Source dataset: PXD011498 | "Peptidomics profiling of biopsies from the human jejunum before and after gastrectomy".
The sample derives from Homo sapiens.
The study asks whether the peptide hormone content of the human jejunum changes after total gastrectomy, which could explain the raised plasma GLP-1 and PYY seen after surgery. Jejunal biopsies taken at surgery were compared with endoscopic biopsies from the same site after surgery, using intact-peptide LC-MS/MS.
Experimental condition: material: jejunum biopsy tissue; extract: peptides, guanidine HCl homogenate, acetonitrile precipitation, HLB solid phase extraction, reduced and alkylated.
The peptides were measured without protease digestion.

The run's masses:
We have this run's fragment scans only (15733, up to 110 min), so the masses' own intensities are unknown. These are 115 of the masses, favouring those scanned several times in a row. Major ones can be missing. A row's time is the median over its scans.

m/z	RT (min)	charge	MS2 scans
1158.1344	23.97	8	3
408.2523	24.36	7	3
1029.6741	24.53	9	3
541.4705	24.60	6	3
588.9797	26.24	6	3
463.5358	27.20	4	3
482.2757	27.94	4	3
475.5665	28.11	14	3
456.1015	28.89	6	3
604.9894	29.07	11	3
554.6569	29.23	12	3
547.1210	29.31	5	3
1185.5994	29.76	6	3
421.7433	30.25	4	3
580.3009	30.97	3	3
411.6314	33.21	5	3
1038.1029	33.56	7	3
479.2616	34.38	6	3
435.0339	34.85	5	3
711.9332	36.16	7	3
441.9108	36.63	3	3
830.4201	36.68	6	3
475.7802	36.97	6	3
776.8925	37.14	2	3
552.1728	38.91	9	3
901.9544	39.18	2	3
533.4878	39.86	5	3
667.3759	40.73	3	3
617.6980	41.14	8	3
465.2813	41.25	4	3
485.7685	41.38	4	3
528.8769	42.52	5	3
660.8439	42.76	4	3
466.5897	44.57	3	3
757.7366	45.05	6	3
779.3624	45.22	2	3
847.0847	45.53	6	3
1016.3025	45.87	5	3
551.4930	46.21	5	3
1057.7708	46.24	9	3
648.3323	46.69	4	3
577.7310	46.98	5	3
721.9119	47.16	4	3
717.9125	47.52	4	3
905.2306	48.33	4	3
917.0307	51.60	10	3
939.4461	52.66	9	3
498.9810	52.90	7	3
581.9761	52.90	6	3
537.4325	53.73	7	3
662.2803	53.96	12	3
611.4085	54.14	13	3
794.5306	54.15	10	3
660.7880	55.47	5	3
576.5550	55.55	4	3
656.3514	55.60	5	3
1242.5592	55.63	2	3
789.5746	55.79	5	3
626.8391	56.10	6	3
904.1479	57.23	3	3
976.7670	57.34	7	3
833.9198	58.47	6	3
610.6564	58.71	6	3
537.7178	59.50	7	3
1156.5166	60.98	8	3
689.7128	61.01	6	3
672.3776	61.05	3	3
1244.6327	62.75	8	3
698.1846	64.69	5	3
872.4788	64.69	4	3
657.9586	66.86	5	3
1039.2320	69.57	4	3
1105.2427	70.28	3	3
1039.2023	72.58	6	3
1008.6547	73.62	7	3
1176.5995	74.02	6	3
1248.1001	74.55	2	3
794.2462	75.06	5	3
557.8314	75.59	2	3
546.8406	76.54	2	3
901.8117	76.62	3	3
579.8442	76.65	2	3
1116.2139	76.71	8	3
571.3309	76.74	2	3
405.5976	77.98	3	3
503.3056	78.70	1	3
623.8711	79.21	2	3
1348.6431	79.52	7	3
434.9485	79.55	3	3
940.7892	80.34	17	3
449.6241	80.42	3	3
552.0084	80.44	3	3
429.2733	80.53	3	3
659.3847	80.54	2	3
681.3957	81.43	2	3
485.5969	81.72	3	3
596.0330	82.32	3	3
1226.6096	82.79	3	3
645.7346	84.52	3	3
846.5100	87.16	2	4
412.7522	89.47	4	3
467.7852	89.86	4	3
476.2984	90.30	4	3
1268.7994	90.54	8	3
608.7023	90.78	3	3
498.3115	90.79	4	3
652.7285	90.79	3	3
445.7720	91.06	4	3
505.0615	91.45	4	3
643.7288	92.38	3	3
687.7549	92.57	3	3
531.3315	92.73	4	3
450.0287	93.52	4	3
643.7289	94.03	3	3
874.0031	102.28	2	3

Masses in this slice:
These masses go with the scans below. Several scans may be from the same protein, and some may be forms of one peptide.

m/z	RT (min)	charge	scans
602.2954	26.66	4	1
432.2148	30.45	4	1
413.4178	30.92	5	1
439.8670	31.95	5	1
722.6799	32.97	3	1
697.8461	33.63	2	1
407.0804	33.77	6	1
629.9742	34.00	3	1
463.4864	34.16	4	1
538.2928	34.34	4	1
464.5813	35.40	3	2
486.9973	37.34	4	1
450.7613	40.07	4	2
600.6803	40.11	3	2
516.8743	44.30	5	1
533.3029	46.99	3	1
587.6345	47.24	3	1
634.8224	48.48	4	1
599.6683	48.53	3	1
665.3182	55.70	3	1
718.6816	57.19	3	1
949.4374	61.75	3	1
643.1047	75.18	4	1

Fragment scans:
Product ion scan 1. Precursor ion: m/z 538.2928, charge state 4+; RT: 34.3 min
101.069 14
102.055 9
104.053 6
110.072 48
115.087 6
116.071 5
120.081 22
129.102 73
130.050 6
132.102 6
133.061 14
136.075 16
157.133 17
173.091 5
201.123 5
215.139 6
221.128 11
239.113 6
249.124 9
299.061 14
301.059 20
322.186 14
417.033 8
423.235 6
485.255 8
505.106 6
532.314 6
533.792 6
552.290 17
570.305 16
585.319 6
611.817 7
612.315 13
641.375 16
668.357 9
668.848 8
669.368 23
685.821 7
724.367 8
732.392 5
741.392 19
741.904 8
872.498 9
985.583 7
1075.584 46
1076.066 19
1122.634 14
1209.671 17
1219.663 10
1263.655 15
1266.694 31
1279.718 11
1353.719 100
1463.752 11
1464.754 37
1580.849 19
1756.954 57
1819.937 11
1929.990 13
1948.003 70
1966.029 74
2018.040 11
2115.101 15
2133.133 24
Assignment: AIHTFVQSGSHLAAREKANL
Probability: 99%
Close rivals: none
From: Catalase (CAT, P04040)
Fragment assignments:
101.069 14 ?
102.055 9 E immonium
104.053 6 ?
110.072 48 H immonium
115.087 6 ?
116.071 5 ?
120.081 22 F immonium
129.102 73 ?
130.050 6 ?
132.102 6 y1
133.061 14 ?
136.075 16 ?
157.133 17 a2
173.091 5 ?
201.123 5 ?
215.139 6 ?
221.128 11 int. TF-CO
239.113 6 int. HT
249.124 9 int. TF
299.061 14 ?
301.059 20 ?
322.186 14 b3
417.033 8 ?
423.235 6 b4
485.255 8 ?
505.106 6 ?
532.314 6 ?
533.792 6 precursor-H2O 4+
552.290 17 b5-H2O
570.305 16 b5
585.319 6 ?
611.817 7 ?
612.315 13 ?
641.375 16 a6
668.357 9 y13-H2O 2+
668.848 8 y13-NH3 2+
669.368 23 b6
685.821 7 ?
724.367 8 ?
732.392 5 y14-H2O 2+
741.392 19 y14 2+
741.904 8 ?
872.498 9 y8
985.583 7 y9
1075.584 46 ?
1076.066 19 ?
1122.634 14 y10
1209.671 17 y11
1219.663 10 ?
1263.655 15 ?
1266.694 31 y12
1279.718 11 ?
1353.719 100 y13
1463.752 11 y14-H2O
1464.754 37 y14-NH3
1580.849 19 y15
1756.954 57 ?
1819.937 11 ?
1929.990 13 ?
1948.003 70 y18-H2O
1966.029 74 y18
2018.040 11 ?
2115.101 15 ?
2133.133 24 ?

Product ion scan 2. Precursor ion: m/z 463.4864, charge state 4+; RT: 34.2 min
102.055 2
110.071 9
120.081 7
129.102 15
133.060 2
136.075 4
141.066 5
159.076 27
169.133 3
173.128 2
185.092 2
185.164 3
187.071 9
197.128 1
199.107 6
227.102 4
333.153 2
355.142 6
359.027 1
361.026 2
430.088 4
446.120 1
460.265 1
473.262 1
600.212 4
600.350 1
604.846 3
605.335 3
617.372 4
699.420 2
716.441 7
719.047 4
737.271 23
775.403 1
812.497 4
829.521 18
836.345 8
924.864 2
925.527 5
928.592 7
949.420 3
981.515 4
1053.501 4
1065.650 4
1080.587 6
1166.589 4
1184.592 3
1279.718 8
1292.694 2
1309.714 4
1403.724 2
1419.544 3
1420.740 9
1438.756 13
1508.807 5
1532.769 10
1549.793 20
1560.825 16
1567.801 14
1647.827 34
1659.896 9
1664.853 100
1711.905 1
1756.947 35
Assignment: DAPEEEDHVLVLRKSN
Probability: 99%
Close rivals: none
From: Protein disulfide-isomerase (P4HB, P07237)
Fragment assignments:
102.055 2 E immonium
110.071 9 H immonium
120.081 7 ?
129.102 15 ?
133.060 2 y1
136.075 4 ?
141.066 5 ?
159.076 27 a2
169.133 3 ?
173.128 2 ?
185.092 2 ?
185.164 3 ?
187.071 9 b2
197.128 1 ?
199.107 6 int. PE-CO
227.102 4 int. PE
333.153 2 ?
355.142 6 ?
359.027 1 ?
361.026 2 ?
430.088 4 ?
446.120 1 ?
460.265 1 ?
473.262 1 ?
600.212 4 int. PEEED
600.350 1 y5-NH3
604.846 3 ?
605.335 3 ?
617.372 4 y5
699.420 2 y6-NH3
716.441 7 y6
719.047 4 ?
737.271 23 int. PEEEDH
775.403 1 y13-H2O 2+
812.497 4 y7-NH3
829.521 18 y7
836.345 8 ?
924.864 2 ?
925.527 5 ?
928.592 7 y8
949.420 3 ?
981.515 4 ?
1053.501 4 ?
1065.650 4 y9
1080.587 6 ?
1166.589 4 ?
1184.592 3 ?
1279.718 8 ?
1292.694 2 y11-NH3
1309.714 4 y11
1403.724 2 ?
1419.544 3 ?
1420.740 9 y12-H2O
1438.756 13 y12
1508.807 5 ?
1532.769 10 ?
1549.793 20 y13-H2O
1560.825 16 ?
1567.801 14 y13
1647.827 34 y14-NH3
1659.896 9 ?
1664.853 100 y14
1711.905 1 ?
1756.947 35 ?

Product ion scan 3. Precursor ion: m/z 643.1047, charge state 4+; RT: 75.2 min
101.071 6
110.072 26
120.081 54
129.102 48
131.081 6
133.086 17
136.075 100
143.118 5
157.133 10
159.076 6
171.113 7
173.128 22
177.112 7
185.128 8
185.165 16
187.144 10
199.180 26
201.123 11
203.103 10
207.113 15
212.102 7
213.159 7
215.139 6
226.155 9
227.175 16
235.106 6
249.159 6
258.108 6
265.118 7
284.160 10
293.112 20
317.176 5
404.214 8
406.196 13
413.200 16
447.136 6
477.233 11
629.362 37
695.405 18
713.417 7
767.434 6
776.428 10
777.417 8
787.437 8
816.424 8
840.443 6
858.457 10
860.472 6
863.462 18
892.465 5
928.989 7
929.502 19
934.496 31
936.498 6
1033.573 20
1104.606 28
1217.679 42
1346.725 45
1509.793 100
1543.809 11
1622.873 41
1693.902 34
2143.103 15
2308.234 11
Assignment: ILTVGGTAYAIYELAVASFPKKQE
Probability: 99%
Close rivals: none
From: Cytochrome c oxidase subunit 7A2, mitochondrial (COX7A2, P14406)
Fragment assignments:
101.071 6 Q immonium
110.072 26 ?
120.081 54 F immonium
129.102 48 ?
131.081 6 int. GT-CO
133.086 17 ?
136.075 100 Y immonium
143.118 5 int. AV-CO
157.133 10 int. AI-CO
159.076 6 int. GT
171.113 7 int. AV
173.128 22 int. TV-CO
177.112 7 ?
185.128 8 int. AI
185.165 16 ?
187.144 10 int. LT-CO
199.180 26 a2
201.123 11 int. TV
203.103 10 ?
207.113 15 int. AY-CO
212.102 7 ?
213.159 7 ?
215.139 6 int. LT
226.155 9 int. PK
227.175 16 b2
235.106 6 int. AY
249.159 6 ?
258.108 6 y2-H2O
265.118 7 int. YE-CO
284.160 10 ?
293.112 20 int. YE
317.176 5 ?
404.214 8 y3
406.196 13 int. IYE
413.200 16 ?
447.136 6 ?
477.233 11 int. AIYE
629.362 37 y5
695.405 18 b8-H2O
713.417 7 b8
767.434 6 ?
776.428 10 y6
777.417 8 ?
787.437 8 ?
816.424 8 ?
840.443 6 ?
858.457 10 ?
860.472 6 ?
863.462 18 y7
892.465 5 ?
928.989 7 y16 2+
929.502 19 b10-H2O
934.496 31 y8
936.498 6 ?
1033.573 20 y9
1104.606 28 y10
1217.679 42 y11
1346.725 45 y12
1509.793 100 y13
1543.809 11 ?
1622.873 41 y14
1693.902 34 y15
2143.103 15 y20
2308.234 11 ?

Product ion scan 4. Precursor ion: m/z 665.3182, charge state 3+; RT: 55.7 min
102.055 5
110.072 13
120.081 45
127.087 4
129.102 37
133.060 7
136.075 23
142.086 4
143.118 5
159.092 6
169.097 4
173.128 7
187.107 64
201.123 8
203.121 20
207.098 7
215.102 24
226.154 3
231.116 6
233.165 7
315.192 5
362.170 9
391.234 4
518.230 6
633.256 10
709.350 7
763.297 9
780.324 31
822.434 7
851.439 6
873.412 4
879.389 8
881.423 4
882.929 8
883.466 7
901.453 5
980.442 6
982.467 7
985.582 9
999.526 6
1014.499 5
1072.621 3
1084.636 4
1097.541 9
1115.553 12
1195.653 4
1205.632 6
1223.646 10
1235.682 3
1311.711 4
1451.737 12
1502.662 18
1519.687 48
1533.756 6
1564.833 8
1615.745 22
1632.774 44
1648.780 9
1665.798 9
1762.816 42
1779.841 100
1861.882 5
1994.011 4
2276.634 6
Assignment: DVFIGRYYTVFDRDNN
Probability: 99%
Close rivals: none
From: Cathepsin D (CTSD, P07339)
Fragment assignments:
102.055 5 ?
110.072 13 ?
120.081 45 F immonium
127.087 4 ?
129.102 37 ?
133.060 7 y1
136.075 23 Y immonium
142.086 4 ?
143.118 5 ?
159.092 6 ?
169.097 4 ?
173.128 7 int. TV-CO
187.107 64 a2
201.123 8 int. TV
203.121 20 ?
207.098 7 ?
215.102 24 b2
226.154 3 ?
231.116 6 ?
233.165 7 ?
315.192 5 ?
362.170 9 b3
391.234 4 ?
518.230 6 y4
633.256 10 y5
709.350 7 ?
763.297 9 y6-NH3
780.324 31 y6
822.434 7 ?
851.439 6 b7
873.412 4 ?
879.389 8 y7
881.423 4 y14-H2O 2+
882.929 8 ?
883.466 7 ?
901.453 5 ?
980.442 6 y8
982.467 7 ?
985.582 9 ?
999.526 6 ?
1014.499 5 b8
1072.621 3 ?
1084.636 4 ?
1097.541 9 b9-H2O
1115.553 12 b9
1195.653 4 ?
1205.632 6 ?
1223.646 10 ?
1235.682 3 ?
1311.711 4 ?
1451.737 12 ?
1502.662 18 y12-NH3
1519.687 48 y12
1533.756 6 ?
1564.833 8 ?
1615.745 22 y13-NH3
1632.774 44 y13
1648.780 9 ?
1665.798 9 ?
1762.816 42 y14-NH3
1779.841 100 y14
1861.882 5 b15
1994.011 4 ?
2276.634 6 ?

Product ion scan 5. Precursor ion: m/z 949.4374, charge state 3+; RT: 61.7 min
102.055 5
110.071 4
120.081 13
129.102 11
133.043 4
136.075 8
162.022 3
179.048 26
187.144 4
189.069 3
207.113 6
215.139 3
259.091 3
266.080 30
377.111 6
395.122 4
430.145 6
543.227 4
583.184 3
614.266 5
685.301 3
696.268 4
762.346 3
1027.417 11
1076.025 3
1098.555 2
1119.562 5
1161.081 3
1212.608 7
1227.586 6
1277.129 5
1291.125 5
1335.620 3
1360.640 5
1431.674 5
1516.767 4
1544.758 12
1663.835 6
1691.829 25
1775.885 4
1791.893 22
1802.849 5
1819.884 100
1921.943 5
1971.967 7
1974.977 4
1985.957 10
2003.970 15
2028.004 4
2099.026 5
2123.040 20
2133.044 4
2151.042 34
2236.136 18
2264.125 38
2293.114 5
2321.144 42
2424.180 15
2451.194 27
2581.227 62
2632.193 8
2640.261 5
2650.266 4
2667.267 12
Assignment: TIGNERFRC(cam)PEALFQPSFLGMESC(cam)
Probability: 99%
Close rivals: none
From: Actin, cytoplasmic 1 (ACTB, P60709) (or a close relative)
Fragment assignments:
102.055 5 E immonium
110.071 4 ?
120.081 13 F immonium
129.102 11 ?
133.043 4 C(cam) immonium
136.075 8 ?
162.022 3 ?
179.048 26 y1
187.144 4 a2
189.069 3 int. GM
207.113 6 ?
215.139 3 b2
259.091 3 ?
266.080 30 y2
377.111 6 y3-H2O
395.122 4 y3
430.145 6 ?
543.227 4 ?
583.184 3 y5
614.266 5 ?
685.301 3 ?
696.268 4 y6
762.346 3 ?
1027.417 11 y9
1076.025 3 b18 2+
1098.555 2 ?
1119.562 5 ?
1161.081 3 b20 2+
1212.608 7 ?
1227.586 6 ?
1277.129 5 ?
1291.125 5 b22 2+
1335.620 3 ?
1360.640 5 b11
1431.674 5 b12
1516.767 4 a13
1544.758 12 b13
1663.835 6 a14
1691.829 25 b14
1775.885 4 ?
1791.893 22 a15
1802.849 5 b15-NH3
1819.884 100 b15
1921.943 5 ?
1971.967 7 ?
1974.977 4 ?
1985.957 10 b17-H2O
2003.970 15 b17
2028.004 4 ?
2099.026 5 ?
2123.040 20 a18
2133.044 4 b18-H2O
2151.042 34 b18
2236.136 18 a19
2264.125 38 b19
2293.114 5 ?
2321.144 42 b20
2424.180 15 ?
2451.194 27 ?
2581.227 62 b22
2632.193 8 ?
2640.261 5 ?
2650.266 4 b23-H2O
2667.267 12 ?

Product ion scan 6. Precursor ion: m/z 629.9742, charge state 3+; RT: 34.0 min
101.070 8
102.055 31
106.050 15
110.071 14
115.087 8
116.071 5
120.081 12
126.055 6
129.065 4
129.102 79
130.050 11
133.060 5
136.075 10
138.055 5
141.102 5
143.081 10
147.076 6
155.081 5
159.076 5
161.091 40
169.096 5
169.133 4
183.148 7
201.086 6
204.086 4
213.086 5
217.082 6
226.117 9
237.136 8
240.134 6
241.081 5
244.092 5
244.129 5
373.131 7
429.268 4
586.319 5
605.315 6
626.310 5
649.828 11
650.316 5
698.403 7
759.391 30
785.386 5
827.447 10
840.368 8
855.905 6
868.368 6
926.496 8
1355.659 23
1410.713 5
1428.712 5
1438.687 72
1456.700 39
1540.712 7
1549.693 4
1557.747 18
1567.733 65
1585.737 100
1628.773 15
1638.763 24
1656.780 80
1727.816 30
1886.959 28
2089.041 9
Assignment: VHKSFVEVNEEGTEAAAA
Probability: 99%
Close rivals: none
From: Leukocyte elastase inhibitor (SERPINB1, P30740) (or a close relative)
Fragment assignments:
101.070 8 ?
102.055 31 E immonium
106.050 15 ?
110.071 14 H immonium
115.087 8 ?
116.071 5 ?
120.081 12 F immonium
126.055 6 ?
129.065 4 ?
129.102 79 ?
130.050 11 ?
133.060 5 ?
136.075 10 ?
138.055 5 ?
141.102 5 ?
143.081 10 y2-H2O
147.076 6 ?
155.081 5 ?
159.076 5 int. GT
161.091 40 y2
169.096 5 ?
169.133 4 ?
183.148 7 ?
201.086 6 int. EA
204.086 4 ?
213.086 5 ?
217.082 6 ?
226.117 9 ?
237.136 8 b2
240.134 6 ?
241.081 5 ?
244.092 5 int. NE
244.129 5 ?
373.131 7 int. NEE
429.268 4 ?
586.319 5 ?
605.315 6 ?
626.310 5 ?
649.828 11 b11 2+
650.316 5 ?
698.403 7 b6
759.391 30 ?
785.386 5 ?
827.447 10 b7
840.368 8 ?
855.905 6 b16-NH3 2+
868.368 6 ?
926.496 8 b8
1355.659 23 b12
1410.713 5 ?
1428.712 5 a13
1438.687 72 b13-H2O
1456.700 39 b13
1540.712 7 ?
1549.693 4 ?
1557.747 18 a14
1567.733 65 b14-H2O
1585.737 100 b14
1628.773 15 ?
1638.763 24 b15-H2O
1656.780 80 b15
1727.816 30 b16
1886.959 28 ?
2089.041 9 ?

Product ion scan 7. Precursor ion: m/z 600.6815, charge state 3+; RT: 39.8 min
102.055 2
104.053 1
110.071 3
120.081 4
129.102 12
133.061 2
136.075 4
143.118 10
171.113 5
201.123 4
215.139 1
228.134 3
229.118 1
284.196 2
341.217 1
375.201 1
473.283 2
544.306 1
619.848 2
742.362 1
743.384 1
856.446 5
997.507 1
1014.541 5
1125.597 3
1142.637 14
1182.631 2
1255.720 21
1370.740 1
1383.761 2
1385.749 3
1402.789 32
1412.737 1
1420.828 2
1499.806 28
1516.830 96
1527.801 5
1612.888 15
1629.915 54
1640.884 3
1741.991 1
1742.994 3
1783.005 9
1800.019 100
Assignment: GLINFIKQQREARVQ
Probability: 99%
Close rivals: none
From: Glucose-6-phosphate isomerase (GPI, P06744)
Fragment assignments:
102.055 2 E immonium
104.053 1 ?
110.071 3 ?
120.081 4 F immonium
129.102 12 ?
133.061 2 ?
136.075 4 ?
143.118 10 a2
171.113 5 b2
201.123 4 ?
215.139 1 ?
228.134 3 y2-H2O
229.118 1 y2-NH3
284.196 2 b3
341.217 1 int. LIN
375.201 1 int. INF
473.283 2 y4
544.306 1 ?
619.848 2 y10-NH3 2+
742.362 1 ?
743.384 1 ?
856.446 5 ?
997.507 1 y8-NH3
1014.541 5 y8
1125.597 3 ?
1142.637 14 y9
1182.631 2 ?
1255.720 21 y10
1370.740 1 ?
1383.761 2 ?
1385.749 3 ?
1402.789 32 y11
1412.737 1 ?
1420.828 2 ?
1499.806 28 y12-NH3
1516.830 96 y12
1527.801 5 ?
1612.888 15 y13-NH3
1629.915 54 y13
1640.884 3 ?
1741.991 1 ?
1742.994 3 y14
1783.005 9 ?
1800.019 100 precursor

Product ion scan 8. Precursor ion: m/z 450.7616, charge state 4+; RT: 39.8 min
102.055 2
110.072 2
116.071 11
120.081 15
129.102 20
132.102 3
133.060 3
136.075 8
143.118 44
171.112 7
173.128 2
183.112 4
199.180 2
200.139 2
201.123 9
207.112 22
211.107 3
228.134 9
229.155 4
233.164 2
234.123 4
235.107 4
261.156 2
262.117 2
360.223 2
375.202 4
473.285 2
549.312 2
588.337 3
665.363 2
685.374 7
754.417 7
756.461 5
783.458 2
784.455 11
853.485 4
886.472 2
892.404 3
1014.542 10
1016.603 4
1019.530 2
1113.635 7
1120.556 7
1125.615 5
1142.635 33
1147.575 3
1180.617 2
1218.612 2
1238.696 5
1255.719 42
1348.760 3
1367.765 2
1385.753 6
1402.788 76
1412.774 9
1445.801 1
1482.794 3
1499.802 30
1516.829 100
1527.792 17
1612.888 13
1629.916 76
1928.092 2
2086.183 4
The same neutral mass as scan 7, in a different charge state and at about the same time. Shared peaks include scan 7's b2, y4, y8, y9, y10, y11, y12 and y13.
Assignment: GLINFIKQQREARVQ
Probability: 99%
Close rivals: none
From: Glucose-6-phosphate isomerase (GPI, P06744)
Fragment assignments:
102.055 2 E immonium
110.072 2 ?
116.071 11 ?
120.081 15 F immonium
129.102 20 ?
132.102 3 ?
133.060 3 ?
136.075 8 ?
143.118 44 a2
171.112 7 b2
173.128 2 ?
183.112 4 ?
199.180 2 ?
200.139 2 ?
201.123 9 ?
207.112 22 ?
211.107 3 ?
228.134 9 y2-H2O
229.155 4 ?
233.164 2 ?
234.123 4 int. NF-CO
235.107 4 ?
261.156 2 ?
262.117 2 int. NF
360.223 2 ?
375.202 4 int. INF
473.285 2 y4
549.312 2 ?
588.337 3 ?
665.363 2 ?
685.374 7 ?
754.417 7 ?
756.461 5 ?
783.458 2 ?
784.455 11 ?
853.485 4 ?
886.472 2 ?
892.404 3 ?
1014.542 10 y8
1016.603 4 ?
1019.530 2 ?
1113.635 7 ?
1120.556 7 ?
1125.615 5 y9-NH3
1142.635 33 y9
1147.575 3 ?
1180.617 2 ?
1218.612 2 ?
1238.696 5 y10-NH3
1255.719 42 y10
1348.760 3 ?
1367.765 2 ?
1385.753 6 y11-NH3
1402.788 76 y11
1412.774 9 ?
1445.801 1 ?
1482.794 3 ?
1499.802 30 y12-NH3
1516.829 100 y12
1527.792 17 ?
1612.888 13 y13-NH3
1629.916 76 y13
1928.092 2 ?
2086.183 4 ?

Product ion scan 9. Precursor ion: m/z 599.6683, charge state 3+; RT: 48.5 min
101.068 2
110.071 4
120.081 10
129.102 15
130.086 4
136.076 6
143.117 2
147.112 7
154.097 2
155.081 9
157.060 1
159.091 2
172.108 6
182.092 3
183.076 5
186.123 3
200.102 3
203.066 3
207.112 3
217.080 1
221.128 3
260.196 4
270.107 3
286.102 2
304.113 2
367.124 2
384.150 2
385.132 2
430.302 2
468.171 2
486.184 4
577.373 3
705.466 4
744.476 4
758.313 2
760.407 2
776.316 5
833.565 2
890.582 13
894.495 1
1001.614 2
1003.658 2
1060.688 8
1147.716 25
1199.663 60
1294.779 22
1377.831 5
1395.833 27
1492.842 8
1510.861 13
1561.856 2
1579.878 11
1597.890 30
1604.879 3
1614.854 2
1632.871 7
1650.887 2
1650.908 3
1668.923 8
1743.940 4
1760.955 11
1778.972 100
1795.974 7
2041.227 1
Assignment: QASDTFSGIGKKFGLLK
Probability: 99%
Close rivals: none
From: Adipogenesis regulatory factor (ADIRF, Q15847)
Fragment assignments:
101.068 2 ?
110.071 4 ?
120.081 10 F immonium
129.102 15 y1-H2O
130.086 4 y1-NH3
136.076 6 ?
143.117 2 ?
147.112 7 y1
154.097 2 ?
155.081 9 ?
157.060 1 ?
159.091 2 ?
172.108 6 a2
182.092 3 b2-H2O
183.076 5 b2-NH3
186.123 3 int. GK
200.102 3 b2
203.066 3 int. SD
207.112 3 ?
217.080 1 int. DT
221.128 3 ?
260.196 4 y2
270.107 3 b3-NH3
286.102 2 int. SDT-H2O
304.113 2 int. SDT
367.124 2 ?
384.150 2 b4-H2O
385.132 2 b4-NH3
430.302 2 y4
468.171 2 ?
486.184 4 b5-NH3
577.373 3 y5
705.466 4 y6
744.476 4 ?
758.313 2 ?
760.407 2 b15-H2O 2+
776.316 5 b8-H2O
833.565 2 y7
890.582 13 y8
894.495 1 ?
1001.614 2 ?
1003.658 2 y9
1060.688 8 y10
1147.716 25 y11
1199.663 60 ?
1294.779 22 y12
1377.831 5 y13-H2O
1395.833 27 y13
1492.842 8 y14-H2O
1510.861 13 y14
1561.856 2 ?
1579.878 11 y15-H2O
1597.890 30 y15
1604.879 3 ?
1614.854 2 ?
1632.871 7 b16-H2O
1650.887 2 b16
1650.908 3 y16-H2O
1668.923 8 y16
1743.940 4 ?
1760.955 11 ?
1778.972 100 ?
1795.974 7 ?
2041.227 1 ?

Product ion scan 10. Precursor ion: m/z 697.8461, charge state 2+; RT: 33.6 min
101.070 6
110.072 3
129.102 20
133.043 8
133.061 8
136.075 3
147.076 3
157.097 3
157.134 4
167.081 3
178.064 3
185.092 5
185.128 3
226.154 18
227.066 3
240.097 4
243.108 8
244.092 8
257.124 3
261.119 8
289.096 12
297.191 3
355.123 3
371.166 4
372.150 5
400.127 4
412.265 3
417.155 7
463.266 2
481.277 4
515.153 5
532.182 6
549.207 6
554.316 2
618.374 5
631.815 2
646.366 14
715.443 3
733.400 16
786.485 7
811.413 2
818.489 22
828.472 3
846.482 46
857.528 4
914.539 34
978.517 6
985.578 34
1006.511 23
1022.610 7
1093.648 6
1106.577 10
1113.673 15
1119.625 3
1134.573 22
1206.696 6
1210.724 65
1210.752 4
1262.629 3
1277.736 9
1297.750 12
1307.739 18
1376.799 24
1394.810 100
Assignment: ALARYASIC(cam)QQN
Probability: 99%
Close rivals: none
From: Fructose-bisphosphate aldolase B (ALDOB, P05062)
Fragment assignments:
101.070 6 Q immonium
110.072 3 ?
129.102 20 ?
133.043 8 C(cam) immonium
133.061 8 y1
136.075 3 Y immonium
147.076 3 ?
157.097 3 ?
157.134 4 a2
167.081 3 ?
178.064 3 ?
185.092 5 ?
185.128 3 b2
226.154 18 ?
227.066 3 ?
240.097 4 ?
243.108 8 y2-H2O
244.092 8 y2-NH3
257.124 3 ?
261.119 8 y2
289.096 12 ?
297.191 3 ?
355.123 3 ?
371.166 4 y3-H2O
372.150 5 y3-NH3
400.127 4 ?
412.265 3 b4
417.155 7 int. C(cam)QQ
463.266 2 ?
481.277 4 ?
515.153 5 ?
532.182 6 y4-NH3
549.207 6 y4
554.316 2 ?
618.374 5 a6
631.815 2 b11 2+
646.366 14 b6
715.443 3 ?
733.400 16 b7
786.485 7 ?
811.413 2 ?
818.489 22 a8
828.472 3 b8-H2O
846.482 46 b8
857.528 4 ?
914.539 34 ?
978.517 6 a9
985.578 34 ?
1006.511 23 b9
1022.610 7 ?
1093.648 6 ?
1106.577 10 a10
1113.673 15 ?
1119.625 3 ?
1134.573 22 b10
1206.696 6 ?
1210.724 65 ?
1210.752 4 ?
1262.629 3 b11
1277.736 9 ?
1297.750 12 ?
1307.739 18 ?
1376.799 24 ?
1394.810 100 ?

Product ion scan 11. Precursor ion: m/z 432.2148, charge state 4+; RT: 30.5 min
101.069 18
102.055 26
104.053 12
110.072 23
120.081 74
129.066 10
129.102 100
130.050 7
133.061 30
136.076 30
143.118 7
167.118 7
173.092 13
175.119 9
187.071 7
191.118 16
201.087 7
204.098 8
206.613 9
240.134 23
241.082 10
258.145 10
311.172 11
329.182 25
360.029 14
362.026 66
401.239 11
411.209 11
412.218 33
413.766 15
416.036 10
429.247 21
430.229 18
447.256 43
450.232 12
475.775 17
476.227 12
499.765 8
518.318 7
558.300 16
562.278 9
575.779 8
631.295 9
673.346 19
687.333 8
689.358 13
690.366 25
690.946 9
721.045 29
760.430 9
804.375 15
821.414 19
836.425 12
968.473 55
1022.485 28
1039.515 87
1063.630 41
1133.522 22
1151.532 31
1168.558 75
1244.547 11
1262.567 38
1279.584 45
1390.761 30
Assignment: KEATQEAFMKRAMAN
Probability: 99%
Close rivals: none
From: Fructose-bisphosphate aldolase B (ALDOB, P05062)
Fragment assignments:
101.069 18 ?
102.055 26 E immonium
104.053 12 M immonium
110.072 23 ?
120.081 74 F immonium
129.066 10 ?
129.102 100 ?
130.050 7 ?
133.061 30 y1
136.076 30 ?
143.118 7 ?
167.118 7 ?
173.092 13 int. AT
175.119 9 ?
187.071 7 y2-NH3
191.118 16 ?
201.087 7 int. EA
204.098 8 y2
206.613 9 b4-H2O 2+
240.134 23 b2-H2O
241.082 10 ?
258.145 10 b2
311.172 11 b3-H2O
329.182 25 b3
360.029 14 ?
362.026 66 ?
401.239 11 ?
411.209 11 y7 2+
412.218 33 b4-H2O
413.766 15 ?
416.036 10 ?
429.247 21 ?
430.229 18 b4
447.256 43 ?
450.232 12 ?
475.775 17 ?
476.227 12 y8-NH3 2+
499.765 8 ?
518.318 7 ?
558.300 16 ?
562.278 9 y5
575.779 8 y10-H2O 2+
631.295 9 ?
673.346 19 y6-NH3
687.333 8 b6
689.358 13 ?
690.366 25 y6
690.946 9 ?
721.045 29 ?
760.430 9 ?
804.375 15 y7-NH3
821.414 19 y7
836.425 12 ?
968.473 55 y8
1022.485 28 y9-NH3
1039.515 87 y9
1063.630 41 ?
1133.522 22 ?
1151.532 31 y10-NH3
1168.558 75 y10
1244.547 11 ?
1262.567 38 ?
1279.584 45 y11-NH3
1390.761 30 ?

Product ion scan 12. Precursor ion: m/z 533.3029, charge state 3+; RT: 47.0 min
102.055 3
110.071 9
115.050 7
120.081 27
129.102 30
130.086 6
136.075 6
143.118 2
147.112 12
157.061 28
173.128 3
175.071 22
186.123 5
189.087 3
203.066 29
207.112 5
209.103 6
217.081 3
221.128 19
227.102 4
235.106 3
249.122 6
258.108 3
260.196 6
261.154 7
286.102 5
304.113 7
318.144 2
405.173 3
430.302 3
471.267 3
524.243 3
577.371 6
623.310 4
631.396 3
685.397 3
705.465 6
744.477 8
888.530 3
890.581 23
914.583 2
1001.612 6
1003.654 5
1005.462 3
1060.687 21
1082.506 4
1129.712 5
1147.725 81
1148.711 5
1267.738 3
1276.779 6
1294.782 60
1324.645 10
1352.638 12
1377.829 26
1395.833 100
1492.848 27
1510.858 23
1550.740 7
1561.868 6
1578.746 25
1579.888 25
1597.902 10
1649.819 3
Against scan 9, the neutral mass is about 199.10 Da lighter. Recurring here: scan 9's y5, y6, y8, y10, y11, y12, y13 and y14.
Assignment: SDTFSGIGKKFGLLK
Probability: 99%
Close rivals: none
From: Adipogenesis regulatory factor (ADIRF, Q15847)
Fragment assignments:
102.055 3 ?
110.071 9 ?
115.050 7 ?
120.081 27 F immonium
129.102 30 y1-H2O
130.086 6 y1-NH3
136.075 6 ?
143.118 2 ?
147.112 12 y1
157.061 28 ?
173.128 3 ?
175.071 22 a2
186.123 5 int. GK
189.087 3 int. DT-CO
203.066 29 b2
207.112 5 int. FS-CO
209.103 6 ?
217.081 3 int. DT
221.128 19 int. TF-CO
227.102 4 ?
235.106 3 int. FS
249.122 6 int. TF
258.108 3 ?
260.196 6 y2
261.154 7 ?
286.102 5 b3-H2O
304.113 7 b3
318.144 2 ?
405.173 3 ?
430.302 3 y4
471.267 3 ?
524.243 3 ?
577.371 6 y5
623.310 4 ?
631.396 3 ?
685.397 3 ?
705.465 6 y6
744.477 8 ?
888.530 3 ?
890.581 23 y8
914.583 2 ?
1001.612 6 ?
1003.654 5 ?
1005.462 3 ?
1060.687 21 y10
1082.506 4 ?
1129.712 5 y11-H2O
1147.725 81 y11
1148.711 5 ?
1267.738 3 ?
1276.779 6 y12-H2O
1294.782 60 y12
1324.645 10 ?
1352.638 12 ?
1377.829 26 y13-H2O
1395.833 100 y13
1492.848 27 y14-H2O
1510.858 23 y14
1550.740 7 ?
1561.868 6 ?
1578.746 25 ?
1579.888 25 ?
1597.902 10 precursor
1649.819 3 ?

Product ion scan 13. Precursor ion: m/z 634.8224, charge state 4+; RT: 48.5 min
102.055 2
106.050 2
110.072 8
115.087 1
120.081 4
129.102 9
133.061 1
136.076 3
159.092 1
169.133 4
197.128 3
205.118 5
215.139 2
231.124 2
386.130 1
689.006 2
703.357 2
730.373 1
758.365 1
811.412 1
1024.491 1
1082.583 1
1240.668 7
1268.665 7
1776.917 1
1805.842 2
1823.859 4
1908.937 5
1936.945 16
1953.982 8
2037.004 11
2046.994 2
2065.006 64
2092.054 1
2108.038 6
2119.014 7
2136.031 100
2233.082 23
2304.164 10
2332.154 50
Assignment: (ac)-MDFSRRSFHRSLSSSLQAPVVS
Probability: 90%
Close rivals: none
From: Keratin, type I cytoskeletal 20 (KRT20, P35900) (or a close relative)
Fragment assignments:
102.055 2 ?
106.050 2 y1
110.072 8 H immonium
115.087 1 ?
120.081 4 F immonium
129.102 9 ?
133.061 1 ?
136.076 3 ?
159.092 1 ?
169.133 4 int. PV-CO
197.128 3 int. PV
205.118 5 y2
215.139 2 ?
231.124 2 ?
386.130 1 ?
689.006 2 b17 3+
703.357 2 ?
730.373 1 ?
758.365 1 ?
811.412 1 ?
1024.491 1 b17-NH3 2+
1082.583 1 ?
1240.668 7 ?
1268.665 7 ?
1776.917 1 ?
1805.842 2 b15-H2O
1823.859 4 b15
1908.937 5 a16
1936.945 16 b16
1953.982 8 ?
2037.004 11 a17
2046.994 2 b17-H2O
2065.006 64 b17
2092.054 1 ?
2108.038 6 a18
2119.014 7 b18-NH3
2136.031 100 b18
2233.082 23 b19
2304.164 10 a20
2332.154 50 b20

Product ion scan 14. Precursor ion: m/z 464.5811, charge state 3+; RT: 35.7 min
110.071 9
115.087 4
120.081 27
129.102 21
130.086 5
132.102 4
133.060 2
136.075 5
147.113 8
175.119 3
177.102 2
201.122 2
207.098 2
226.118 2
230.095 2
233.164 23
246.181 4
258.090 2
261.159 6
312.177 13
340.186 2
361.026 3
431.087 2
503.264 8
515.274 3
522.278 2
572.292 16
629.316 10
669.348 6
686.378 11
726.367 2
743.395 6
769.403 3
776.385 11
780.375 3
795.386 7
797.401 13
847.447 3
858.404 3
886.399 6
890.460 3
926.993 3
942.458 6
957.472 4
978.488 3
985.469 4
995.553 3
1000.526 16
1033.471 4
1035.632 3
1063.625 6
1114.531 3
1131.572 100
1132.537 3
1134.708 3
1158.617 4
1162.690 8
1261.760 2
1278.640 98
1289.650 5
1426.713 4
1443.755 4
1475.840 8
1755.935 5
Assignment: IFMGRVANPC(cam)VK
Probability: 99%
Close rivals: none
From: Antithrombin-III (SERPINC1, P01008)
Fragment assignments:
110.071 9 ?
115.087 4 ?
120.081 27 F immonium
129.102 21 y1-H2O
130.086 5 y1-NH3
132.102 4 ?
133.060 2 ?
136.075 5 ?
147.113 8 y1
175.119 3 ?
177.102 2 ?
201.122 2 ?
207.098 2 ?
226.118 2 ?
230.095 2 int. PC(cam)-CO
233.164 23 a2
246.181 4 y2
258.090 2 int. PC(cam)
261.159 6 b2
312.177 13 ?
340.186 2 ?
361.026 3 ?
431.087 2 ?
503.264 8 y4
515.274 3 ?
522.278 2 ?
572.292 16 ?
629.316 10 ?
669.348 6 ?
686.378 11 b6-H2O
726.367 2 ?
743.395 6 ?
769.403 3 ?
776.385 11 ?
780.375 3 ?
795.386 7 ?
797.401 13 ?
847.447 3 ?
858.404 3 ?
886.399 6 ?
890.460 3 ?
926.993 3 ?
942.458 6 ?
957.472 4 ?
978.488 3 ?
985.469 4 ?
995.553 3 ?
1000.526 16 y9
1033.471 4 ?
1035.632 3 ?
1063.625 6 ?
1114.531 3 ?
1131.572 100 y10
1132.537 3 ?
1134.708 3 ?
1158.617 4 ?
1162.690 8 ?
1261.760 2 ?
1278.640 98 y11
1289.650 5 ?
1426.713 4 ?
1443.755 4 ?
1475.840 8 ?
1755.935 5 ?

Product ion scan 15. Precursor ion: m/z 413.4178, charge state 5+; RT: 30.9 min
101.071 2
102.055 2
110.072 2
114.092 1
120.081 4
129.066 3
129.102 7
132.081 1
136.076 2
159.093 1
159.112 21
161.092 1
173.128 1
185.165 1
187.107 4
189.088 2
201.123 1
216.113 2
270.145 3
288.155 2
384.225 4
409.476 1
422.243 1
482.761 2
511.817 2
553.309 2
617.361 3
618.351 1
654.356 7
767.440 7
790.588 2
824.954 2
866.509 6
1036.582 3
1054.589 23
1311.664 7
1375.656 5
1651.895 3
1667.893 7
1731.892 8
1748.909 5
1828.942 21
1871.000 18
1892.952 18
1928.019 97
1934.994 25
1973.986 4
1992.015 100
Assignment: QQRQLITVTMSSDSRVVD
Probability: 60%
Close rivals: something unlisted, probability 40%
From: Pyruvate dehydrogenase protein X component, mitochondrial (PDHX, O00330), if the peptide is right
Fragment assignments:
101.071 2 a1
102.055 2 ?
110.072 2 ?
114.092 1 ?
120.081 4 ?
129.066 3 ?
129.102 7 ?
132.081 1 ?
136.076 2 ?
159.093 1 ?
159.112 21 ?
161.092 1 ?
173.128 1 ?
185.165 1 ?
187.107 4 ?
189.088 2 ?
201.123 1 ?
216.113 2 ?
270.145 3 ?
288.155 2 y5 2+
384.225 4 b6 2+
409.476 1 ?
422.243 1 ?
482.761 2 ?
511.817 2 ?
553.309 2 ?
617.361 3 ?
618.351 1 ?
654.356 7 b5
767.440 7 b6
790.588 2 ?
824.954 2 ?
866.509 6 ?
1036.582 3 ?
1054.589 23 ?
1311.664 7 ?
1375.656 5 ?
1651.895 3 ?
1667.893 7 ?
1731.892 8 b15
1748.909 5 ?
1828.942 21 ?
1871.000 18 ?
1892.952 18 ?
1928.019 97 ?
1934.994 25 y17
1973.986 4 ?
1992.015 100 ?

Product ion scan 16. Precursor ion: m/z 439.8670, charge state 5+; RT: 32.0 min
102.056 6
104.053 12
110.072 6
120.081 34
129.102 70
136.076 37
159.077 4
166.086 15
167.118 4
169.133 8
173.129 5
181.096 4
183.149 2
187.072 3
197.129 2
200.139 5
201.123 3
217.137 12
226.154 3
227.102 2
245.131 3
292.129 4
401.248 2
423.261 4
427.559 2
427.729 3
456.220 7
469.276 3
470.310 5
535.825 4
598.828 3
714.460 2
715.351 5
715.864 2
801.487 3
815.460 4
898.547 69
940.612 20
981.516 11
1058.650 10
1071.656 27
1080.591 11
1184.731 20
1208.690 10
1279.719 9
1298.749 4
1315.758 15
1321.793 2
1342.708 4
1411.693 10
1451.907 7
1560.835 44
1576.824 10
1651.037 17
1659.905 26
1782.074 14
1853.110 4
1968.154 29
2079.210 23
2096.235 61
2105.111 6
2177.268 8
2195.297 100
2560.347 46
Assignment: VKDAMAKIQAKIPGLKRKAE
Probability: 90%
Close rivals: none
From: Reticulon-4 (RTN4, Q9NQC3)
Fragment assignments:
102.056 6 E immonium
104.053 12 M immonium
110.072 6 ?
120.081 34 ?
129.102 70 ?
136.076 37 ?
159.077 4 ?
166.086 15 ?
167.118 4 ?
169.133 8 ?
173.129 5 ?
181.096 4 ?
183.149 2 ?
187.072 3 ?
197.129 2 ?
200.139 5 ?
201.123 3 ?
217.137 12 ?
226.154 3 ?
227.102 2 ?
245.131 3 ?
292.129 4 ?
401.248 2 y7 2+
423.261 4 ?
427.559 2 ?
427.729 3 ?
456.220 7 ?
469.276 3 ?
470.310 5 ?
535.825 4 ?
598.828 3 ?
714.460 2 ?
715.351 5 ?
715.864 2 ?
801.487 3 y7
815.460 4 ?
898.547 69 y8
940.612 20 ?
981.516 11 ?
1058.650 10 ?
1071.656 27 ?
1080.591 11 ?
1184.731 20 ?
1208.690 10 ?
1279.719 9 ?
1298.749 4 ?
1315.758 15 ?
1321.793 2 y12-NH3
1342.708 4 ?
1411.693 10 ?
1451.907 7 y13
1560.835 44 ?
1576.824 10 ?
1651.037 17 y15
1659.905 26 ?
1782.074 14 y16
1853.110 4 y17
1968.154 29 y18
2079.210 23 y19-NH3
2096.235 61 y19
2105.111 6 ?
2177.268 8 ?
2195.297 100 precursor
2560.347 46 ?

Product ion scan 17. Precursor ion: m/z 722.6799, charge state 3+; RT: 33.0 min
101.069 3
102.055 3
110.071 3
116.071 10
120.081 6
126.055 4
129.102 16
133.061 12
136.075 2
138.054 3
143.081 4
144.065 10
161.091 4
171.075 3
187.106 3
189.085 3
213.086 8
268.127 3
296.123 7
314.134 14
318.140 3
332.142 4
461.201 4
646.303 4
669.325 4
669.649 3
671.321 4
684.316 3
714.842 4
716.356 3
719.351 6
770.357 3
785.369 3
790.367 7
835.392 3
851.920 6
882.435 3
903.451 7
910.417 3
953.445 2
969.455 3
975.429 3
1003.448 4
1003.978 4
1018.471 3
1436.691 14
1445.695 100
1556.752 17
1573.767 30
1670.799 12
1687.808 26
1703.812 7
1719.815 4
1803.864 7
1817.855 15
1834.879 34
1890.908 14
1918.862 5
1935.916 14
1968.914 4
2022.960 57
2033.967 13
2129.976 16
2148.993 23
Assignment: (ac)-TSTFNPREC(cam)KLSKQEGQN
Probability: 99%
Close rivals: none
From: Na(+)/H(+) exchange regulatory cofactor NHE-RF3 (PDZK1, Q5T2W1)
Fragment assignments:
101.069 3 Q immonium
102.055 3 E immonium
110.071 3 ?
116.071 10 a1
120.081 6 F immonium
126.055 4 ?
129.102 16 ?
133.061 12 y1
136.075 2 ?
138.054 3 ?
143.081 4 ?
144.065 10 b1
161.091 4 int. ST-CO
171.075 3 int. ST-H2O
187.106 3 ?
189.085 3 int. ST
213.086 8 b2-H2O
268.127 3 ?
296.123 7 ?
314.134 14 b3-H2O
318.140 3 y3
332.142 4 b3
461.201 4 b4-H2O
646.303 4 ?
669.325 4 ?
669.649 3 ?
671.321 4 ?
684.316 3 ?
714.842 4 ?
716.356 3 ?
719.351 6 ?
770.357 3 ?
785.369 3 ?
790.367 7 y7
835.392 3 ?
851.920 6 b14-NH3 2+
882.435 3 ?
903.451 7 y8
910.417 3 ?
953.445 2 b16 2+
969.455 3 ?
975.429 3 ?
1003.448 4 ?
1003.978 4 ?
1018.471 3 ?
1436.691 14 ?
1445.695 100 b12-H2O
1556.752 17 y13-NH3
1573.767 30 y13
1670.799 12 y14-NH3
1687.808 26 y14
1703.812 7 ?
1719.815 4 ?
1803.864 7 ?
1817.855 15 y15-NH3
1834.879 34 y15
1890.908 14 ?
1918.862 5 ?
1935.916 14 y16
1968.914 4 ?
2022.960 57 y17
2033.967 13 b17
2129.976 16 ?
2148.993 23 ?

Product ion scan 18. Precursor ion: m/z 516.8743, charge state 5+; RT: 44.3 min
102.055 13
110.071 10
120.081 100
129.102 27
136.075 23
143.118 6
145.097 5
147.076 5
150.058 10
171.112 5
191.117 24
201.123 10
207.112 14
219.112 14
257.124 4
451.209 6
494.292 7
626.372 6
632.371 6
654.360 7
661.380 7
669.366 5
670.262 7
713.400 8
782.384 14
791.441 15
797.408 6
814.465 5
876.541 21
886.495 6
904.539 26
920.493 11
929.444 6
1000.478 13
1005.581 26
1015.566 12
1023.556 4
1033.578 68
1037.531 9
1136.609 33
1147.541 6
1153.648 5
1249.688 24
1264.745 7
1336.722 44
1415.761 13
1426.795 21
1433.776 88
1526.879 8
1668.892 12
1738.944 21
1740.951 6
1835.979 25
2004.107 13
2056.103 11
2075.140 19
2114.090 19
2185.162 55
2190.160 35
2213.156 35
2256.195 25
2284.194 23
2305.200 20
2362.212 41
Assignment: FAGDDAPRAVFPSIVGRPRHQGVM
Probability: 90%
Close rivals: none
From: Actin, cytoplasmic 1 (ACTB, P60709) (or a close relative)
Fragment assignments:
102.055 13 ?
110.071 10 H immonium
120.081 100 F immonium
129.102 27 ?
136.075 23 ?
143.118 6 int. AV-CO
145.097 5 ?
147.076 5 ?
150.058 10 y1
171.112 5 int. AV
191.117 24 a2
201.123 10 int. SI
207.112 14 ?
219.112 14 b2
257.124 4 ?
451.209 6 b9 2+
494.292 7 ?
626.372 6 ?
632.371 6 ?
654.360 7 ?
661.380 7 ?
669.366 5 ?
670.262 7 ?
713.400 8 ?
782.384 14 ?
791.441 15 ?
797.408 6 ?
814.465 5 ?
876.541 21 ?
886.495 6 ?
904.539 26 ?
920.493 11 ?
929.444 6 ?
1000.478 13 b10
1005.581 26 ?
1015.566 12 ?
1023.556 4 ?
1033.578 68 ?
1037.531 9 y9
1136.609 33 y10
1147.541 6 b11
1153.648 5 ?
1249.688 24 y11
1264.745 7 ?
1336.722 44 y12
1415.761 13 y13-H2O
1426.795 21 ?
1433.776 88 y13
1526.879 8 ?
1668.892 12 ?
1738.944 21 ?
1740.951 6 ?
1835.979 25 ?
2004.107 13 y18
2056.103 11 ?
2075.140 19 y19
2114.090 19 ?
2185.162 55 ?
2190.160 35 y20
2213.156 35 ?
2256.195 25 ?
2284.194 23 ?
2305.200 20 y21
2362.212 41 y22

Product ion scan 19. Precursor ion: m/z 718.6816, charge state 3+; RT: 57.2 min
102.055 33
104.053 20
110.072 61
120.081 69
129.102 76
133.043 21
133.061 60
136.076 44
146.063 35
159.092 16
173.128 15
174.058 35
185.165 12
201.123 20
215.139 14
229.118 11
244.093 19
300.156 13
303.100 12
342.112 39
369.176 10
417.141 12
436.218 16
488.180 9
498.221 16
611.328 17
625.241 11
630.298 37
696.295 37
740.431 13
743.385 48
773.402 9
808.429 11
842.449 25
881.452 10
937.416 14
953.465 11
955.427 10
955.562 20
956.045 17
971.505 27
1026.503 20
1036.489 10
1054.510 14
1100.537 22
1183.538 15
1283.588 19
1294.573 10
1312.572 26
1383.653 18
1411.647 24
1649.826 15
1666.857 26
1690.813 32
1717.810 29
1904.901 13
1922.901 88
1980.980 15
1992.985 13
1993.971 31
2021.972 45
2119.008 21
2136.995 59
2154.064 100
Assignment: (ac)-MENAHTKTVEEVLGHFGVN
Probability: 99%
Close rivals: none
From: Sarcoplasmic/endoplasmic reticulum calcium ATPase 2 (ATP2A2, P16615)
Fragment assignments:
102.055 33 E immonium
104.053 20 M immonium
110.072 61 H immonium
120.081 69 F immonium
129.102 76 ?
133.043 21 ?
133.061 60 y1
136.076 44 ?
146.063 35 a1
159.092 16 ?
173.128 15 int. TV-CO
174.058 35 b1
185.165 12 ?
201.123 20 int. TV
215.139 14 ?
229.118 11 int. VE
244.093 19 int. EN
300.156 13 ?
303.100 12 b2
342.112 39 ?
369.176 10 ?
417.141 12 b3
436.218 16 y4
488.180 9 b4
498.221 16 ?
611.328 17 ?
625.241 11 b5
630.298 37 y6
696.295 37 ?
740.431 13 ?
743.385 48 y7
773.402 9 ?
808.429 11 ?
842.449 25 y8
881.452 10 ?
937.416 14 b8-H2O
953.465 11 ?
955.427 10 b8
955.562 20 ?
956.045 17 ?
971.505 27 ?
1026.503 20 ?
1036.489 10 b9-H2O
1054.510 14 ?
1100.537 22 y10
1183.538 15 b10
1283.588 19 ?
1294.573 10 b11-H2O
1312.572 26 b11
1383.653 18 a12
1411.647 24 b12
1649.826 15 y15-NH3
1666.857 26 y15
1690.813 32 ?
1717.810 29 ?
1904.901 13 b17-H2O
1922.901 88 b17
1980.980 15 y18
1992.985 13 ?
1993.971 31 a18
2021.972 45 b18
2119.008 21 ?
2136.995 59 ?
2154.064 100 ?

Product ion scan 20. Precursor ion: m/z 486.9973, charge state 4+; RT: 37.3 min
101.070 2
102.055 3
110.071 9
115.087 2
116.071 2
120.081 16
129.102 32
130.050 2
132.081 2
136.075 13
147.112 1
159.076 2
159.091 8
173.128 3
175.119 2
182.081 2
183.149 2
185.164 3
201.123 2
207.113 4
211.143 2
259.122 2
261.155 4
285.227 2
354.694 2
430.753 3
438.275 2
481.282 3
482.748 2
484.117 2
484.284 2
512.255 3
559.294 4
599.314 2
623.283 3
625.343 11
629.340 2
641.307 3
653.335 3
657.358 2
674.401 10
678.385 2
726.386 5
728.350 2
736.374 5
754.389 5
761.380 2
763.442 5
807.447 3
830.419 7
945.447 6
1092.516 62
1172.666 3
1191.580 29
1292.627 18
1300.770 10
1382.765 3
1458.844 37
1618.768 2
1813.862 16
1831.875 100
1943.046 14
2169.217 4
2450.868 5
Assignment: IGRYYTVFDRDNNRVG
Probability: 99%
Close rivals: none
From: Cathepsin D (CTSD, P07339)
Fragment assignments:
101.070 2 ?
102.055 3 ?
110.071 9 ?
115.087 2 ?
116.071 2 ?
120.081 16 F immonium
129.102 32 ?
130.050 2 ?
132.081 2 ?
136.075 13 Y immonium
147.112 1 ?
159.076 2 ?
159.091 8 ?
173.128 3 int. TV-CO
175.119 2 ?
182.081 2 ?
183.149 2 ?
185.164 3 ?
201.123 2 int. TV
207.113 4 ?
211.143 2 ?
259.122 2 ?
261.155 4 ?
285.227 2 ?
354.694 2 ?
430.753 3 ?
438.275 2 ?
481.282 3 ?
482.748 2 ?
484.117 2 ?
484.284 2 ?
512.255 3 ?
559.294 4 y5
599.314 2 ?
623.283 3 ?
625.343 11 a5
629.340 2 ?
641.307 3 ?
653.335 3 b5
657.358 2 ?
674.401 10 ?
678.385 2 ?
726.386 5 a6
728.350 2 y12 2+
736.374 5 b6-H2O
754.389 5 b6
761.380 2 ?
763.442 5 ?
807.447 3 ?
830.419 7 y7
945.447 6 y8
1092.516 62 y9
1172.666 3 ?
1191.580 29 y10
1292.627 18 y11
1300.770 10 ?
1382.765 3 ?
1458.844 37 ?
1618.768 2 y13
1813.862 16 y15-H2O
1831.875 100 y15
1943.046 14 ?
2169.217 4 ?
2450.868 5 ?

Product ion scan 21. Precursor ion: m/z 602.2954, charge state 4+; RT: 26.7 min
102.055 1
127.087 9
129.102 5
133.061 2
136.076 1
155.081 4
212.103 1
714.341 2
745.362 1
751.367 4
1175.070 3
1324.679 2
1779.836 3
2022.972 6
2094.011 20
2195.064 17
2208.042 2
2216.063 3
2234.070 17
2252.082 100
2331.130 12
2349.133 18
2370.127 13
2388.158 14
Assignment: GPGTASRPSSSRSYVTTSTRTYS
Probability: 90%
Close rivals: none
From: Vimentin (VIM, P08670)
Fragment assignments:
102.055 1 ?
127.087 9 a2
129.102 5 ?
133.061 2 ?
136.076 1 Y immonium
155.081 4 b2
212.103 1 b3
714.341 2 y6
745.362 1 ?
751.367 4 y21 3+
1175.070 3 y22 2+
1324.679 2 ?
1779.836 3 b18
2022.972 6 y18
2094.011 20 y19
2195.064 17 y20
2208.042 2 ?
2216.063 3 ?
2234.070 17 y21-H2O
2252.082 100 y21
2331.130 12 y22-H2O
2349.133 18 y22
2370.127 13 ?
2388.158 14 ?

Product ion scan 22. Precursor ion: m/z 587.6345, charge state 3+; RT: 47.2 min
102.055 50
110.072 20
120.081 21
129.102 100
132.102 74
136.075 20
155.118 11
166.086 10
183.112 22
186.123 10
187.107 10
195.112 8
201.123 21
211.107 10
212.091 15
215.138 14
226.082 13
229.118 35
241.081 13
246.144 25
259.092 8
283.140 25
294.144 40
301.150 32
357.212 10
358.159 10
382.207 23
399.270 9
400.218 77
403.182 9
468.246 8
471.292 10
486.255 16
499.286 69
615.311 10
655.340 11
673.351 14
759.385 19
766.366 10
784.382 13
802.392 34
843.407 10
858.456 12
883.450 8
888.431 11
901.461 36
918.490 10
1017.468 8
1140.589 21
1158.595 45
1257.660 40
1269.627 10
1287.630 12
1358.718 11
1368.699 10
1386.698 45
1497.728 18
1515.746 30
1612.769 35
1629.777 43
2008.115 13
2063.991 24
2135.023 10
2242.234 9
Assignment: DGKVVSSEVKEVEENI
Probability: 99%
Close rivals: none
From: Keratin, type I cytoskeletal 20 (KRT20, P35900) (or a close relative)
Fragment assignments:
102.055 50 E immonium
110.072 20 ?
120.081 21 ?
129.102 100 ?
132.102 74 y1
136.075 20 ?
155.118 11 ?
166.086 10 ?
183.112 22 ?
186.123 10 int. GK
187.107 10 int. VS
195.112 8 ?
201.123 21 ?
211.107 10 ?
212.091 15 ?
215.138 14 ?
226.082 13 ?
229.118 35 y2-NH3
241.081 13 int. EE-H2O
246.144 25 y2
259.092 8 int. EE
283.140 25 b3-H2O
294.144 40 ?
301.150 32 b3
357.212 10 int. EVK
358.159 10 y3-NH3
382.207 23 b4-H2O
399.270 9 ?
400.218 77 b4
403.182 9 int. VSSE
468.246 8 ?
471.292 10 a5
486.255 16 int. EVKE
499.286 69 b5
615.311 10 ?
655.340 11 b7-H2O
673.351 14 b7
759.385 19 ?
766.366 10 ?
784.382 13 b8-H2O
802.392 34 b8
843.407 10 y7-NH3
858.456 12 ?
883.450 8 b9-H2O
888.431 11 ?
901.461 36 b9
918.490 10 ?
1017.468 8 ?
1140.589 21 b11-H2O
1158.595 45 b11
1257.660 40 b12
1269.627 10 ?
1287.630 12 ?
1358.718 11 a13
1368.699 10 b13-H2O
1386.698 45 b13
1497.728 18 b14-H2O
1515.746 30 b14
1612.769 35 b15-NH3
1629.777 43 b15
2008.115 13 ?
2063.991 24 ?
2135.023 10 ?
2242.234 9 ?

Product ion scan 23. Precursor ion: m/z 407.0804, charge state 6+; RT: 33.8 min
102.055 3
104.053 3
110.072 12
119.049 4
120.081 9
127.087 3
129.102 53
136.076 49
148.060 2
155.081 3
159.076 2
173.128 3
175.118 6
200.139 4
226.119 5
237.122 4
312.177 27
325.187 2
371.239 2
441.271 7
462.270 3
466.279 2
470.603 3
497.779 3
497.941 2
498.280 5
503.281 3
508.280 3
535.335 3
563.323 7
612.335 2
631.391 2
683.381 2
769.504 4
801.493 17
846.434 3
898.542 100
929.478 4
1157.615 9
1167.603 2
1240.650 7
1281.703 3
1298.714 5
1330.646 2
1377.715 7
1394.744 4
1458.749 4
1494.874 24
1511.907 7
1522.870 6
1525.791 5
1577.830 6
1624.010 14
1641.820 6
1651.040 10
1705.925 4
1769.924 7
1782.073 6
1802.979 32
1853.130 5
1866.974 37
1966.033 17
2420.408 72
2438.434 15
Compared with scan 16, this peptide measures about 242.14 Da heavier. The peaks in common include scan 16's y7, y8, y15, y16 and y17.
Assignment: KNVKDAMAKIQAKIPGLKRKAE
Probability: 90%
Close rivals: none
From: Reticulon-4 (RTN4, Q9NQC3)
Fragment assignments:
102.055 3 E immonium
104.053 3 M immonium
110.072 12 ?
119.049 4 ?
120.081 9 ?
127.087 3 ?
129.102 53 ?
136.076 49 ?
148.060 2 y1
155.081 3 ?
159.076 2 ?
173.128 3 ?
175.118 6 ?
200.139 4 ?
226.119 5 b2-NH3
237.122 4 ?
312.177 27 ?
325.187 2 b3-NH3
371.239 2 ?
441.271 7 y8-NH3 2+
462.270 3 ?
466.279 2 ?
470.603 3 ?
497.779 3 ?
497.941 2 ?
498.280 5 ?
503.281 3 ?
508.280 3 ?
535.335 3 ?
563.323 7 ?
612.335 2 ?
631.391 2 y5
683.381 2 ?
769.504 4 ?
801.493 17 y7
846.434 3 ?
898.542 100 y8
929.478 4 ?
1157.615 9 ?
1167.603 2 ?
1240.650 7 ?
1281.703 3 b12-NH3
1298.714 5 b12
1330.646 2 ?
1377.715 7 ?
1394.744 4 ?
1458.749 4 ?
1494.874 24 ?
1511.907 7 ?
1522.870 6 b14-NH3
1525.791 5 ?
1577.830 6 ?
1624.010 14 ?
1641.820 6 ?
1651.040 10 y15
1705.925 4 ?
1769.924 7 ?
1782.073 6 y16
1802.979 32 ?
1853.130 5 y17
1866.974 37 ?
1966.033 17 ?
2420.408 72 ?
2438.434 15 ?

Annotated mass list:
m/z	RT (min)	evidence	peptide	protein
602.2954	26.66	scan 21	GPGTASRPSSSRSYVTTSTRTYS	VIM
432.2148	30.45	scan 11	KEATQEAFMKRAMAN	ALDOB
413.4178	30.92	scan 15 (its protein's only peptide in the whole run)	QQRQLITVTMSSDSRVVD (uncertain)	PDHX, if the peptide is right (rests on one peptide)
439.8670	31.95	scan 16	VKDAMAKIQAKIPGLKRKAE	RTN4
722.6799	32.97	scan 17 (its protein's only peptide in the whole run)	(ac)-TSTFNPREC(cam)KLSKQEGQN	PDZK1 (rests on one peptide)
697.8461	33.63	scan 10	ALARYASIC(cam)QQN	ALDOB
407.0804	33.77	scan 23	KNVKDAMAKIQAKIPGLKRKAE	RTN4
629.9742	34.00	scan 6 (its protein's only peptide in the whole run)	VHKSFVEVNEEGTEAAAA	SERPINB1 (or a close relative) (rests on one peptide)
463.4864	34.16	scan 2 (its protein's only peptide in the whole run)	DAPEEEDHVLVLRKSN	P4HB (rests on one peptide)
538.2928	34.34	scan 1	AIHTFVQSGSHLAAREKANL	CAT
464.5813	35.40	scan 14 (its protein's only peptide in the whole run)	IFMGRVANPC(cam)VK	SERPINC1 (rests on one peptide)
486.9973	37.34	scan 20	IGRYYTVFDRDNNRVG	CTSD
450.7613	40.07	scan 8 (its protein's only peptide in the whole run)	GLINFIKQQREARVQ	GPI (rests on one peptide)
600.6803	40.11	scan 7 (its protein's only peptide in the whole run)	GLINFIKQQREARVQ	GPI (rests on one peptide)
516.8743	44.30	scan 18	FAGDDAPRAVFPSIVGRPRHQGVM	ACTB (or a close relative)
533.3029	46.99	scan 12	SDTFSGIGKKFGLLK	ADIRF
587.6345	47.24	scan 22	DGKVVSSEVKEVEENI	KRT20 (or a close relative)
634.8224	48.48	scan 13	(ac)-MDFSRRSFHRSLSSSLQAPVVS	KRT20 (or a close relative)
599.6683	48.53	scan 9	QASDTFSGIGKKFGLLK	ADIRF
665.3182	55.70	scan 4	DVFIGRYYTVFDRDNN	CTSD
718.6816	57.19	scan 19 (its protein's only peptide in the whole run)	(ac)-MENAHTKTVEEVLGHFGVN	ATP2A2 (rests on one peptide)
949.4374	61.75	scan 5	TIGNERFRC(cam)PEALFQPSFLGMESC(cam)	ACTB (or a close relative)
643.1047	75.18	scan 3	ILTVGGTAYAIYELAVASFPKKQE	COX7A2

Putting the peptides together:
- Scans 4 and 20: 2 peptides of Cathepsin D (CTSD, P07339). These scans cover residues 387-405 of its 412 residues.
- Scans 5 and 18: 2 peptides of Actin, cytoplasmic 1 (ACTB, P60709). These scans cover residues 21-44 and 249-272 of its 375 residues. Each could also come from a close relative.
- Scans 9 and 12: 2 peptides of Adipogenesis regulatory factor (ADIRF, Q15847). These scans cover residues 60-76 of its 76 residues.
- Scans 10 and 11: 2 peptides of Fructose-bisphosphate aldolase B (ALDOB, P05062). These scans cover residues 170-181 and 321-335 of its 364 residues.
- Scans 13 and 22: 2 peptides of Keratin, type I cytoskeletal 20 (KRT20, P35900). These scans cover residues 1-22 and 409-424 of its 424 residues.
- Scans 16 and 23: 2 peptides of Reticulon-4 (RTN4, Q9NQC3). These scans cover residues 1171-1192 of its 1192 residues.